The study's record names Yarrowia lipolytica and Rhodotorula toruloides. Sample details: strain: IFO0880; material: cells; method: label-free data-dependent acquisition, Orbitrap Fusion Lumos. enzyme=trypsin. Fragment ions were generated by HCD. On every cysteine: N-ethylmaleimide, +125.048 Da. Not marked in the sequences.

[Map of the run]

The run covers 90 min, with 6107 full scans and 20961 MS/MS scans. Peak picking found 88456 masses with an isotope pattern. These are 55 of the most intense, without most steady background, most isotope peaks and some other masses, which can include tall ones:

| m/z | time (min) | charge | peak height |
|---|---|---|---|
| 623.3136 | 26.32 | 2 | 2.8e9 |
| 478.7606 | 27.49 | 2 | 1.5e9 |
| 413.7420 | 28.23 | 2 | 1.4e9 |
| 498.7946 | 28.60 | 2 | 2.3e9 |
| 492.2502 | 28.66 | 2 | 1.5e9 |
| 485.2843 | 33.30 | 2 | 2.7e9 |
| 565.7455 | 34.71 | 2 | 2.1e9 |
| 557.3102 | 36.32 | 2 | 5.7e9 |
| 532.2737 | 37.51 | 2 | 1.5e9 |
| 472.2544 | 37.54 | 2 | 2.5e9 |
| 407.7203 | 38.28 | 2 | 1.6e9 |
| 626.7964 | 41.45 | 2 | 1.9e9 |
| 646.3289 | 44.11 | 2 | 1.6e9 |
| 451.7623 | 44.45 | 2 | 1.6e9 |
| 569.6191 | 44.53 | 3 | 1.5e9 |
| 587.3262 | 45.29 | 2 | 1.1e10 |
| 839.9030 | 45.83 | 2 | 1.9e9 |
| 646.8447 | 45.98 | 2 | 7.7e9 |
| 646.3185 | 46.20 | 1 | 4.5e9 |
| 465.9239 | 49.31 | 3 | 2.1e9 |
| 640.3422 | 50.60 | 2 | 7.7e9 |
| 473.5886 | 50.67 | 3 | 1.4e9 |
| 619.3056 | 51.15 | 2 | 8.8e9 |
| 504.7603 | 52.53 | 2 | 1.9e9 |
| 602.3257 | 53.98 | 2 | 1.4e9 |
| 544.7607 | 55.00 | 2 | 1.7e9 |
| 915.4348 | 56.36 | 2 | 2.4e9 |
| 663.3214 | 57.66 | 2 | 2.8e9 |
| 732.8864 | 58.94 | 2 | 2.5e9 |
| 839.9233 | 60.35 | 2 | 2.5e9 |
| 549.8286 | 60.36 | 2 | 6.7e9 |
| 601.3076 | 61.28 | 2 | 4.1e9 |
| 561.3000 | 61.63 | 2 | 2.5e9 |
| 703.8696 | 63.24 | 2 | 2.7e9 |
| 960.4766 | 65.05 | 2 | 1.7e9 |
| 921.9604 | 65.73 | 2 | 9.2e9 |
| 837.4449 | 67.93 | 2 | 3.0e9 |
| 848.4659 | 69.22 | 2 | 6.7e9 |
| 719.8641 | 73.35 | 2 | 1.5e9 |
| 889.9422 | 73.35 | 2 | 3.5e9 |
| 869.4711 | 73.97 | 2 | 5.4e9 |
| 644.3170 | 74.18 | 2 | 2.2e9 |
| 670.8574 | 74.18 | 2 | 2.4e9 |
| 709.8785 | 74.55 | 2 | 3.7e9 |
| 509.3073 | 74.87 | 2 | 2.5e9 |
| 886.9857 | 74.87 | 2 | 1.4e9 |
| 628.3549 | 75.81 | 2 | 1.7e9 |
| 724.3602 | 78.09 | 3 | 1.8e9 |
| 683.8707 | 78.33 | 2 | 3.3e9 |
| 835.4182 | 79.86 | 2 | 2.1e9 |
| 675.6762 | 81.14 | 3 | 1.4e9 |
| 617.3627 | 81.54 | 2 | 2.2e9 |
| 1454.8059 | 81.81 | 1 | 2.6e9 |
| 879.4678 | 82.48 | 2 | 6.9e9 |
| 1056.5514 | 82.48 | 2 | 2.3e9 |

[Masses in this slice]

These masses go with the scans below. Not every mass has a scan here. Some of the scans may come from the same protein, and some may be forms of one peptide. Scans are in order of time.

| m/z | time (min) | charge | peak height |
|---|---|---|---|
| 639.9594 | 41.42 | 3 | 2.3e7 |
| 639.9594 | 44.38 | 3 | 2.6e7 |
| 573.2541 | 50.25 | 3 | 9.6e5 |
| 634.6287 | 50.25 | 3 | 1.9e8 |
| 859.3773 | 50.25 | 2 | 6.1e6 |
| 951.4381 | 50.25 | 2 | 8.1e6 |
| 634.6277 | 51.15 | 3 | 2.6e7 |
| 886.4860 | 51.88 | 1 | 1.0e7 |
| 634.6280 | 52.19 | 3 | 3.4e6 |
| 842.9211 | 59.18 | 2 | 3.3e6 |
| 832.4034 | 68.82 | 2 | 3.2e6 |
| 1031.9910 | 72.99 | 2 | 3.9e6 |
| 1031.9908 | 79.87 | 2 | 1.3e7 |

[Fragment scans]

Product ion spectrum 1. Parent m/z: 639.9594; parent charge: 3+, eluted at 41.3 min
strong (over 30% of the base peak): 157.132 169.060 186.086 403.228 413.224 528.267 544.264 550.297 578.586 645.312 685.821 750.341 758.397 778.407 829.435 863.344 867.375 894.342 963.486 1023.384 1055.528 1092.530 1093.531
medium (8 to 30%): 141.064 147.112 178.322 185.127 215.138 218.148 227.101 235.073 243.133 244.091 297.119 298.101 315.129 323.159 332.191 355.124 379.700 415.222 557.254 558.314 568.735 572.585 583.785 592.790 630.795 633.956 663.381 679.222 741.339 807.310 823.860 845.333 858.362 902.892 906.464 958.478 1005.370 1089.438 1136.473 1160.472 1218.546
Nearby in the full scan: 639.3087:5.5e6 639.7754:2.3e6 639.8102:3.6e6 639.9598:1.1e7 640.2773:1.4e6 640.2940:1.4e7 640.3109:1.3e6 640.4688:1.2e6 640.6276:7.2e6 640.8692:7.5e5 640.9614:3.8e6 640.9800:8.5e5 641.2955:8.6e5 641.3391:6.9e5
Top hit: LASM[+15.9949]EGEEPEALTMTHR [0.99]
From: Tryptophan--tRNA ligase, cytoplasmic (RHTO0S_10e04874g, A0A061BDP6)
Peak annotations: {"413.22": "y_3+", "544.26": "y_4+", "645.31": "y_5+", "323.16": "y_5++", "758.40": "y_6+", "379.70": "y_6++", "829.44": "y_7+", "415.22": "y_7++", "958.48": "y_8+", "1055.53": "y_9+", "528.27": "y_9++", "592.79": "y_10++", "685.82": "y_12++", "750.34": "y_13++", "823.86": "y_14++", "867.38": "y_15++", "578.59": "y_15+++", "902.89": "y_16++", "185.13": "b_2+", "863.34": "b_8+", "1089.44": "b_10+", "1160.47": "b_11+", "583.79": "y_10-H2O++", "741.34": "y_13-H2O++", "858.36": "y_15-H2O++", "845.33": "b_8-H2O+", "157.13": "a_2+", "633.96": "precursor-H2O+++", "215.14": "int LT", "227.10": "int EP", "235.07": "int SM[+15.9949]"}

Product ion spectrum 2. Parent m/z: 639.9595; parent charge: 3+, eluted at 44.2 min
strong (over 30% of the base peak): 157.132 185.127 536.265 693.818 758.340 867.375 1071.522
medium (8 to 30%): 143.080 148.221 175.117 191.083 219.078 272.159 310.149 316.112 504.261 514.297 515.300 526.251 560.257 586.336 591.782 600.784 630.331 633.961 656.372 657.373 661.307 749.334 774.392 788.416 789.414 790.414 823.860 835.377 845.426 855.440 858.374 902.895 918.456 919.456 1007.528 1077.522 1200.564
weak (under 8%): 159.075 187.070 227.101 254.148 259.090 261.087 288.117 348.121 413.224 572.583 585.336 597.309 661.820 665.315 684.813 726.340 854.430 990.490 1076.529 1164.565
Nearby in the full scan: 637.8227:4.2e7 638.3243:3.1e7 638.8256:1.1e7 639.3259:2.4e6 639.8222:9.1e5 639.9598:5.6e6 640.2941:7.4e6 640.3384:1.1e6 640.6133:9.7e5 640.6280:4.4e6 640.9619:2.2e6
The same precursor as scan 1, but 3 min later. A modification may sit on another residue here, which would move the fragments between the two sites. The peaks in common include scan 1's b_2+, y_3+, y_14++, y_15++ and y_16++.
Top hit: LASMEGEEPEALTM[+15.9949]THR [0.99]
From: Tryptophan--tRNA ligase, cytoplasmic (RHTO0S_10e04874g, A0A061BDP6)
Peak annotations: {"175.12": "y_1+", "413.22": "y_3+", "560.26": "y_4+", "661.31": "y_5+", "774.39": "y_6+", "845.43": "y_7+", "1071.52": "y_9+", "536.27": "y_9++", "1200.56": "y_10+", "600.78": "y_10++", "665.32": "y_11++", "693.82": "y_12++", "758.34": "y_13++", "823.86": "y_14++", "867.38": "y_15++", "902.90": "y_16++", "185.13": "b_2+", "272.16": "b_3+", "597.31": "y_5-CH4SO+", "1007.53": "y_9-CH4SO+", "591.78": "y_10-H2O++", "661.82": "y_12-CH4SO++", "684.81": "y_12-H2O++", "726.34": "y_13-CH4SO++", "749.33": "y_13-H2O++", "835.38": "y_15-CH4SO++", "858.37": "y_15-H2O++", "254.15": "b_3-H2O+", "157.13": "a_2+", "633.96": "precursor-H2O+++", "159.08": "int AS", "187.07": "int EG", "191.08": "int SM-CO", "219.08": "int SM", "227.10": "int EP", "259.09": "int EE", "261.09": "int ME", "316.11": "int EGE", "348.12": "int SME"}

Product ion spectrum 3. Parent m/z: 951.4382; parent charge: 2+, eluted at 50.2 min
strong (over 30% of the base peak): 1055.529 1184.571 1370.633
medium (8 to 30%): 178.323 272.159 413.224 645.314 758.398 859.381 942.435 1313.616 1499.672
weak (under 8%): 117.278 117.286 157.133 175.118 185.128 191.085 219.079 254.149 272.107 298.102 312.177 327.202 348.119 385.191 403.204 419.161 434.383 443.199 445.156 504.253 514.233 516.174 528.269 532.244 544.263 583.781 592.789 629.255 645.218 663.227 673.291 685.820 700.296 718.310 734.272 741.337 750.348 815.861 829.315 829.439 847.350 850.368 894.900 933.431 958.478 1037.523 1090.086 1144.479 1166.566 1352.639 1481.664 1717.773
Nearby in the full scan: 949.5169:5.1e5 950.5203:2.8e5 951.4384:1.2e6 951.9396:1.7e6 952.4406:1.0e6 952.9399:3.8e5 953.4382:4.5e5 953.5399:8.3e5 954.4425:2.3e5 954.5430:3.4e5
Compared with scan 1, this peptide measures about 15.99 Da lighter. The peaks in common include scan 1's y_6+, y_7+, y_8+, y_9+, y_9++, y_10++, y_12++ and y_13++. Moved by the same mass, divided by the ion's charge: scan 1's b_8+ to 847.35, b_11+ to 1144.48, y_14++ to 815.86, y_15++ to 859.38, y_16++ to 894.90.
Top hit: LASMEGEEPEALTMTHR [0.99]
From: Tryptophan--tRNA ligase, cytoplasmic (RHTO0S_10e04874g, A0A061BDP6)
Peak annotations: {"175.12": "y_1+", "312.18": "y_2+", "413.22": "y_3+", "544.26": "y_4+", "645.31": "y_5+", "758.40": "y_6+", "829.44": "y_7+", "958.48": "y_8+", "1055.53": "y_9+", "528.27": "y_9++", "1184.57": "y_10+", "592.79": "y_10++", "1313.62": "y_11+", "1370.63": "y_12+", "685.82": "y_12++", "1499.67": "y_13+", "750.35": "y_13++", "815.86": "y_14++", "1717.77": "y_15+", "859.38": "y_15++", "894.90": "y_16++", "185.13": "b_2+", "272.16": "b_3+", "403.20": "b_4+", "532.24": "b_5+", "718.31": "b_7+", "847.35": "b_8+", "1144.48": "b_11+", "1037.52": "y_9-H2O+", "1166.57": "y_10-H2O+", "583.78": "y_10-H2O++", "1352.64": "y_12-H2O+", "1481.66": "y_13-H2O+", "741.34": "y_13-H2O++", "850.37": "y_15-H2O++", "254.15": "b_3-H2O+", "385.19": "b_4-H2O+", "514.23": "b_5-H2O+", "700.30": "b_7-H2O+", "157.13": "a_2+", "942.44": "precursor-H2O++", "191.09": "int SM-CO", "219.08": "int SM", "348.12": "int SME", "419.16": "int ASME", "445.16": "int EGEE"}

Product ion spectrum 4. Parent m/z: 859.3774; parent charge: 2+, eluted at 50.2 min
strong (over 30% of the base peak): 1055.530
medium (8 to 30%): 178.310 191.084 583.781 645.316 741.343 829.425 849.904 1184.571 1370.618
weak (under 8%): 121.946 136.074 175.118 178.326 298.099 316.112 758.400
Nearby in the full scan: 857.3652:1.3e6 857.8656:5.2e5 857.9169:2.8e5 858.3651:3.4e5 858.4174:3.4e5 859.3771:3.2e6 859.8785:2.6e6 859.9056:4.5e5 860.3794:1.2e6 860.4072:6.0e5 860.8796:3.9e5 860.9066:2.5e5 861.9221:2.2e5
Relative to scan 3, this peptide measures about 184.12 Da lighter. The two peak together, so the shorter may have broken off the longer in the ion source. Shared peaks include that scan's y_1+, y_5+, y_6+, y_7+, y_9+, y_10+ and y_12+.
Top hit: SMEGEEPEALTMTHR [0.99]
From: Tryptophan--tRNA ligase, cytoplasmic (RHTO0S_10e04874g, A0A061BDP6)
Peak annotations: {"175.12": "y_1+", "645.32": "y_5+", "758.40": "y_6+", "829.43": "y_7+", "1055.53": "y_9+", "1184.57": "y_10+", "1370.62": "y_12+", "583.78": "y_10-H2O++", "741.34": "y_13-H2O++", "191.08": "a_2+", "316.11": "int EGE"}

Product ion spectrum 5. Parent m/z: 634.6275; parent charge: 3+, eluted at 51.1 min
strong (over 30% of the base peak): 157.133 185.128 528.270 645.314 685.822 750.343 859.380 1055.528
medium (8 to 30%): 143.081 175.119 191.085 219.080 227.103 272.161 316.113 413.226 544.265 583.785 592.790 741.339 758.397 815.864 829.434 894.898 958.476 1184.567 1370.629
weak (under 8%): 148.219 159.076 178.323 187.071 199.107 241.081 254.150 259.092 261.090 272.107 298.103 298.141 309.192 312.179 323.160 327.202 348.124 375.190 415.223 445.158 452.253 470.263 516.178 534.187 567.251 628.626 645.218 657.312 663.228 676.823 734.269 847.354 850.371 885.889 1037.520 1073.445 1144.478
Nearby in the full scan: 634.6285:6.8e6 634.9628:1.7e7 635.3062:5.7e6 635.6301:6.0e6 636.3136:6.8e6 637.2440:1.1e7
Same neutral mass as scan 3, in a different charge state. Shared peaks include scan 3's y_10+, y_10++, y_12+, y_12++, y_13++, y_14++, y_15++ and y_16++.
Top hit: LASMEGEEPEALTMTHR [0.99]
From: Tryptophan--tRNA ligase, cytoplasmic (RHTO0S_10e04874g, A0A061BDP6)
Peak annotations: {"175.12": "y_1+", "312.18": "y_2+", "413.23": "y_3+", "544.27": "y_4+", "645.31": "y_5+", "323.16": "y_5++", "758.40": "y_6+", "829.43": "y_7+", "415.22": "y_7++", "958.48": "y_8+", "1055.53": "y_9+", "528.27": "y_9++", "1184.57": "y_10+", "592.79": "y_10++", "657.31": "y_11++", "1370.63": "y_12+", "685.82": "y_12++", "750.34": "y_13++", "815.86": "y_14++", "859.38": "y_15++", "894.90": "y_16++", "185.13": "b_2+", "272.16": "b_3+", "847.35": "b_8+", "1073.45": "b_10+", "1144.48": "b_11+", "1037.52": "y_9-H2O+", "583.79": "y_10-H2O++", "676.82": "y_12-H2O++", "741.34": "y_13-H2O++", "850.37": "y_15-H2O++", "885.89": "y_16-H2O++", "254.15": "b_3-H2O+", "157.13": "a_2+", "628.63": "precursor-H2O+++", "159.08": "int AS", "187.07": "int EG", "191.09": "int SM-CO", "199.11": "int EP-CO", "219.08": "int SM", "227.10": "int EP", "241.08": "int EE-H2O", "259.09": "int EE", "261.09": "int ME", "298.10": "int EGE-H2O", "298.14": "int PEA", "316.11": "int EGE", "348.12": "int SME", "445.16": "int EGEE"}

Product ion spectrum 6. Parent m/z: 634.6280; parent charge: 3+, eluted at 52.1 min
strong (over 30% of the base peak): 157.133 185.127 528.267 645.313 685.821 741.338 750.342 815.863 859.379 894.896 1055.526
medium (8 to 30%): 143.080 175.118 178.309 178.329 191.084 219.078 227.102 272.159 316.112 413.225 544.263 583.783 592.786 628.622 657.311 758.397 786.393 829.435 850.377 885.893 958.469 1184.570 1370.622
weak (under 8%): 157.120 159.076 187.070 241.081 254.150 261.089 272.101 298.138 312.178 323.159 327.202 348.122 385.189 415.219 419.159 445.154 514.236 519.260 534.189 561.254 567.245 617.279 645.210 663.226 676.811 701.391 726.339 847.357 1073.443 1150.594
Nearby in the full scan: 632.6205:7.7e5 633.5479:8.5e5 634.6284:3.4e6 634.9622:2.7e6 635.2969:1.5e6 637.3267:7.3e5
Same neutral mass as scan 3, in a different charge state, but 2 min later. The peaks in common include scan 3's y_10+, y_10++, y_12+, y_12++, y_13++, y_14++, y_15++ and y_16++.
Top hit: LASMEGEEPEALTMTHR [0.99]
From: Tryptophan--tRNA ligase, cytoplasmic (RHTO0S_10e04874g, A0A061BDP6)
Peak annotations: {"175.12": "y_1+", "312.18": "y_2+", "413.23": "y_3+", "544.26": "y_4+", "645.31": "y_5+", "323.16": "y_5++", "758.40": "y_6+", "829.44": "y_7+", "415.22": "y_7++", "958.47": "y_8+", "1055.53": "y_9+", "528.27": "y_9++", "1184.57": "y_10+", "592.79": "y_10++", "657.31": "y_11++", "1370.62": "y_12+", "685.82": "y_12++", "750.34": "y_13++", "815.86": "y_14++", "859.38": "y_15++", "894.90": "y_16++", "185.13": "b_2+", "272.16": "b_3+", "847.36": "b_8+", "1073.44": "b_10+", "519.26": "y_9-H2O++", "583.78": "y_10-H2O++", "676.81": "y_12-H2O++", "741.34": "y_13-H2O++", "850.38": "y_15-H2O++", "885.89": "y_16-H2O++", "254.15": "b_3-H2O+", "385.19": "b_4-H2O+", "514.24": "b_5-H2O+", "157.13": "a_2+", "628.62": "precursor-H2O+++", "159.08": "int AS", "187.07": "int EG", "191.08": "int SM-CO", "219.08": "int SM", "227.10": "int EP", "261.09": "int ME", "298.14": "int PEA", "316.11": "int EGE", "348.12": "int SME", "419.16": "int ASME", "445.15": "int EGEE"}

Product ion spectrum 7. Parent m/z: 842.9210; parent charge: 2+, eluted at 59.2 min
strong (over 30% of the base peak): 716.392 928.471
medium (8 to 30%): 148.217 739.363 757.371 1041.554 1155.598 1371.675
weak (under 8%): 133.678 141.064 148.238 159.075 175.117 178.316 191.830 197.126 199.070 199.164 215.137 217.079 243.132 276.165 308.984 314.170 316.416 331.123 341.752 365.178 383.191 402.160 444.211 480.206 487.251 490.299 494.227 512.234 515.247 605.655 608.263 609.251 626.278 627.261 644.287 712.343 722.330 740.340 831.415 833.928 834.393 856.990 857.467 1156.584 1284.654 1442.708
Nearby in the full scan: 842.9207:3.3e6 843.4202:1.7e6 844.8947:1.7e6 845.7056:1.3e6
Top hit: ELASQ[+0.9840]NLPDPETITR [0.95]
From: Tryptophan--tRNA ligase, cytoplasmic (RHTO0S_10e04874g, A0A061BDP6)
Peak annotations: {"175.12": "y_1+", "276.17": "y_2+", "490.30": "y_4+", "716.39": "y_6+", "831.42": "y_7+", "928.47": "y_8+", "1041.55": "y_9+", "1155.60": "y_10+", "1371.68": "y_12+", "1442.71": "y_13+", "243.13": "b_2+", "314.17": "b_3+", "644.29": "b_6+", "757.37": "b_7+", "383.19": "b_4-H2O+", "512.23": "b_5-H2O+", "626.28": "b_6-H2O+", "627.26": "b_6-NH3+", "739.36": "b_7-H2O+", "740.34": "b_7-NH3+", "215.14": "a_2+", "141.06": "int AS-H2O", "159.08": "int AS", "199.07": "int SQ[+0.9840]-H2O", "217.08": "int SQ[+0.9840]", "331.12": "int SQ[+0.9840]N", "402.16": "int ASQ[+0.9840]N", "444.21": "int SQ[+0.9840]NL"}

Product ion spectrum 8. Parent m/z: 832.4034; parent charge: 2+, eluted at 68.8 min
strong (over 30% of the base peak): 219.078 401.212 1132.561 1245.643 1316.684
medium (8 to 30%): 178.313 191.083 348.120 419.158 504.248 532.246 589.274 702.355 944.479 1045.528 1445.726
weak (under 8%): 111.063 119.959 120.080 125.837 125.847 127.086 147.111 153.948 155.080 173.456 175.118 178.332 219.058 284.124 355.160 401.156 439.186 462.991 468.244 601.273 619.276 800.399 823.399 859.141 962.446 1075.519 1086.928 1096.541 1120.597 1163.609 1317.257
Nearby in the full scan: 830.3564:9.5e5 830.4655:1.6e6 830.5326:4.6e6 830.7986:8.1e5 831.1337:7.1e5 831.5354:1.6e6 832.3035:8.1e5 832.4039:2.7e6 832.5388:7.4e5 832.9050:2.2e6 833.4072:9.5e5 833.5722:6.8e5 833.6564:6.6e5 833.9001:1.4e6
Top hit: M[+15.9949]AEALSTLELGMPER [0.99]
From: Tryptophan--tRNA ligase, cytoplasmic (RHTO0S_10e04874g, A0A061BDP6)
Peak annotations: {"175.12": "y_1+", "401.21": "y_3+", "589.27": "y_5+", "702.36": "y_6+", "944.48": "y_8+", "1045.53": "y_9+", "1245.64": "y_11+", "1316.68": "y_12+", "1445.73": "y_13+", "219.08": "b_2+", "348.12": "b_3+", "419.16": "b_4+", "532.25": "b_5+", "619.28": "b_6+", "962.45": "b_9+", "1075.52": "b_10+", "1132.56": "b_11+", "155.08": "b_2-CH4SO+", "284.12": "b_3-CH4SO+", "355.16": "b_4-CH4SO+", "468.24": "b_5-CH4SO+", "191.08": "a_2+", "504.25": "a_5+", "800.40": "precursor-CH4SO++", "823.40": "precursor-H2O++"}

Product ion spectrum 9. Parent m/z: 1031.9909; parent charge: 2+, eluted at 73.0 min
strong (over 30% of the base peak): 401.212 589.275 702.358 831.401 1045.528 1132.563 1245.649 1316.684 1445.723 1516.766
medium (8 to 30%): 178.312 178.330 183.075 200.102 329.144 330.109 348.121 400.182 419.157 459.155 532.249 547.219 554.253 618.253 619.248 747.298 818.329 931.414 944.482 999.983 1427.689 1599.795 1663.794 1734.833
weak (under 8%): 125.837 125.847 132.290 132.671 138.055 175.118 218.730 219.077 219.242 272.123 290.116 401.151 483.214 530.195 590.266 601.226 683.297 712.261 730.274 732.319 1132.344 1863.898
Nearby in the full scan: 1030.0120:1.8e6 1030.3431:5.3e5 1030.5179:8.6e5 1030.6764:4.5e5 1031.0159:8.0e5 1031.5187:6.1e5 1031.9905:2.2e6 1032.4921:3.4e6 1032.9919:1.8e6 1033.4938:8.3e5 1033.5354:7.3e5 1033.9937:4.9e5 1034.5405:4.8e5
Against scan 8, this peptide measures about 399.17 Da heavier. Recurring here: scan 8's y_3+, y_5+, y_6+, y_8+, y_9+, y_11+, y_12+ and y_13+. Moved by the same mass: that scan's b_2+ to 618.25 (b_6+ here), b_3+ to 747.30 (b_7+ here), b_4+ to 818.33 (b_8+ here), b_5+ to 931.41 (b_9+ here).
Top hit: AQEAM[+15.9949]AEALSTLELGMPER [0.99]
From: Tryptophan--tRNA ligase, cytoplasmic (RHTO0S_10e04874g, A0A061BDP6)
Peak annotations: {"175.12": "y_1+", "401.21": "y_3+", "532.25": "y_4+", "589.28": "y_5+", "702.36": "y_6+", "831.40": "y_7+", "944.48": "y_8+", "1045.53": "y_9+", "1132.56": "y_10+", "1245.65": "y_11+", "1316.68": "y_12+", "1445.72": "y_13+", "1516.77": "y_14+", "1663.79": "y_15+", "1734.83": "y_16+", "200.10": "b_2+", "329.14": "b_3+", "400.18": "b_4+", "547.22": "b_5+", "618.25": "b_6+", "747.30": "b_7+", "818.33": "b_8+", "931.41": "b_9+", "1599.80": "y_15-CH4SO+", "183.08": "b_2-NH3+", "483.21": "b_5-CH4SO+", "530.20": "b_5-NH3+", "554.25": "b_6-CH4SO+", "601.23": "b_6-NH3+", "683.30": "b_7-CH4SO+", "730.27": "b_7-NH3+", "999.98": "precursor-CH4SO++", "219.08": "int AM[+15.9949]", "272.12": "int AEA", "290.12": "int AM[+15.9949]A", "330.11": "int EAM[+15.9949]-H2O", "348.12": "int EAM[+15.9949]", "419.16": "int EAM[+15.9949]A"}

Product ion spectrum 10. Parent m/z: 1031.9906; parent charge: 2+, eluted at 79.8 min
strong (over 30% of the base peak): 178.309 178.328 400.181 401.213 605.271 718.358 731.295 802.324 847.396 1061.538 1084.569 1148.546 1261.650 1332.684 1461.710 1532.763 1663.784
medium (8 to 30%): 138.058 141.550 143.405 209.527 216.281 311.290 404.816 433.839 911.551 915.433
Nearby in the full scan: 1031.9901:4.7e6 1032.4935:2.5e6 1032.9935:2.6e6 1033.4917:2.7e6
The same precursor as scan 9, but 7 min later. A modification may sit on another residue here, which would move the fragments between the two sites. Recurring here: scan 9's b_4+, y_3+ and y_15+.
Top hit: AQEAMAEALSTLELGM[+15.9949]PER [0.99]
From: Tryptophan--tRNA ligase, cytoplasmic (RHTO0S_10e04874g, A0A061BDP6)
Peak annotations: {"401.21": "y_3+", "605.27": "y_5+", "718.36": "y_6+", "847.40": "y_7+", "1061.54": "y_9+", "1148.55": "y_10+", "1261.65": "y_11+", "1332.68": "y_12+", "1461.71": "y_13+", "1532.76": "y_14+", "1663.78": "y_15+", "400.18": "b_4+", "731.30": "b_7+", "802.32": "b_8+", "915.43": "b_9+"}

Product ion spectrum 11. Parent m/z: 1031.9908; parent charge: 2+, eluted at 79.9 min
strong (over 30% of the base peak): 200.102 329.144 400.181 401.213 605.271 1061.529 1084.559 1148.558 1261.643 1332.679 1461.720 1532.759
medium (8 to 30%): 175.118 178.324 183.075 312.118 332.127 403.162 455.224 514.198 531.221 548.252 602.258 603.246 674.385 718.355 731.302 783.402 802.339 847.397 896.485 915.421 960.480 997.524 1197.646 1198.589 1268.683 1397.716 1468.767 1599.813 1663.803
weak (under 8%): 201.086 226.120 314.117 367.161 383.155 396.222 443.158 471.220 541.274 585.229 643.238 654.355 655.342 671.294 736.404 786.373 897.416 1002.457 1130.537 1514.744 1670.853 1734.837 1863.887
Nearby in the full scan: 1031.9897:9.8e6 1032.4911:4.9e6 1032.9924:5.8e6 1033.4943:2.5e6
Same precursor as scan 9, but 7 min later. A modification may sit on another residue here, which would move the fragments between the two sites. The peaks in common include that scan's b_2+, b_3+, b_4+, y_1+, y_3+, y_15+ and y_16+.
Top hit: AQEAMAEALSTLELGM[+15.9949]PER [0.99]
From: Tryptophan--tRNA ligase, cytoplasmic (RHTO0S_10e04874g, A0A061BDP6)
Peak annotations: {"175.12": "y_1+", "401.21": "y_3+", "548.25": "y_4+", "605.27": "y_5+", "718.36": "y_6+", "847.40": "y_7+", "960.48": "y_8+", "1061.53": "y_9+", "1148.56": "y_10+", "1261.64": "y_11+", "1332.68": "y_12+", "1461.72": "y_13+", "1532.76": "y_14+", "1663.80": "y_15+", "1734.84": "y_16+", "1863.89": "y_17+", "200.10": "b_2+", "329.14": "b_3+", "400.18": "b_4+", "531.22": "b_5+", "602.26": "b_6+", "731.30": "b_7+", "802.34": "b_8+", "915.42": "b_9+", "1002.46": "b_10+", "541.27": "y_5-CH4SO+", "654.36": "y_6-CH4SO+", "783.40": "y_7-CH4SO+", "896.49": "y_8-CH4SO+", "997.52": "y_9-CH4SO+", "1084.56": "y_10-CH4SO+", "1197.65": "y_11-CH4SO+", "1268.68": "y_12-CH4SO+", "1397.72": "y_13-CH4SO+", "1468.77": "y_14-CH4SO+", "1514.74": "y_14-H2O+", "183.08": "b_2-NH3+", "312.12": "b_3-NH3+", "383.16": "b_4-NH3+", "514.20": "b_5-NH3+", "585.23": "b_6-NH3+", "897.42": "b_9-H2O+", "201.09": "int EA", "314.12": "int EAM-H2O", "332.13": "int EAM", "403.16": "int EAMA"}

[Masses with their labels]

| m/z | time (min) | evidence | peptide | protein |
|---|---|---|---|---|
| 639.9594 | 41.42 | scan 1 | LASM[+15.9949]EGEEPEALTMTHR | Tryptophan--tRNA ligase, cytoplasmic (A0A061BDP6) |
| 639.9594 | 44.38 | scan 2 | LASMEGEEPEALTM[+15.9949]THR | Tryptophan--tRNA ligase, cytoplasmic (A0A061BDP6) |
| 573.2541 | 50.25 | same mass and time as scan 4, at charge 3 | SMEGEEPEALTMTHR | Tryptophan--tRNA ligase, cytoplasmic (A0A061BDP6) |
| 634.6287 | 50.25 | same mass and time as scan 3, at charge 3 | LASMEGEEPEALTMTHR | Tryptophan--tRNA ligase, cytoplasmic (A0A061BDP6) |
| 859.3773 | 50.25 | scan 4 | SMEGEEPEALTMTHR | Tryptophan--tRNA ligase, cytoplasmic (A0A061BDP6) |
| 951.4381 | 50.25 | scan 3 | LASMEGEEPEALTMTHR | Tryptophan--tRNA ligase, cytoplasmic (A0A061BDP6) |
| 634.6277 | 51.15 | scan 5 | LASMEGEEPEALTMTHR | Tryptophan--tRNA ligase, cytoplasmic (A0A061BDP6) |
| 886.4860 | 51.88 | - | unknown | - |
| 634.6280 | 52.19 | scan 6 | LASMEGEEPEALTMTHR | Tryptophan--tRNA ligase, cytoplasmic (A0A061BDP6) |
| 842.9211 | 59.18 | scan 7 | ELASQ[+0.9840]NLPDPETITR | Tryptophan--tRNA ligase, cytoplasmic (A0A061BDP6) |
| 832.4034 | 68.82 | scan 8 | M[+15.9949]AEALSTLELGMPER | Tryptophan--tRNA ligase, cytoplasmic (A0A061BDP6) |
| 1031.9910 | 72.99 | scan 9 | AQEAM[+15.9949]AEALSTLELGMPER | Tryptophan--tRNA ligase, cytoplasmic (A0A061BDP6) |
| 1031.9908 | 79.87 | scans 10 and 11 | AQEAMAEALSTLELGM[+15.9949]PER | Tryptophan--tRNA ligase, cytoplasmic (A0A061BDP6) |

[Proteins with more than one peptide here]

- Scans 1, 2, 3, 4, 5, 6, 7, 8, 9, 10 and 11: 5 peptides of Tryptophan--tRNA ligase, cytoplasmic (RHTO0S_10e04874g, A0A061BDP6). These scans cover residues 23-37, 55-71 and 78-96 of its 564 residues.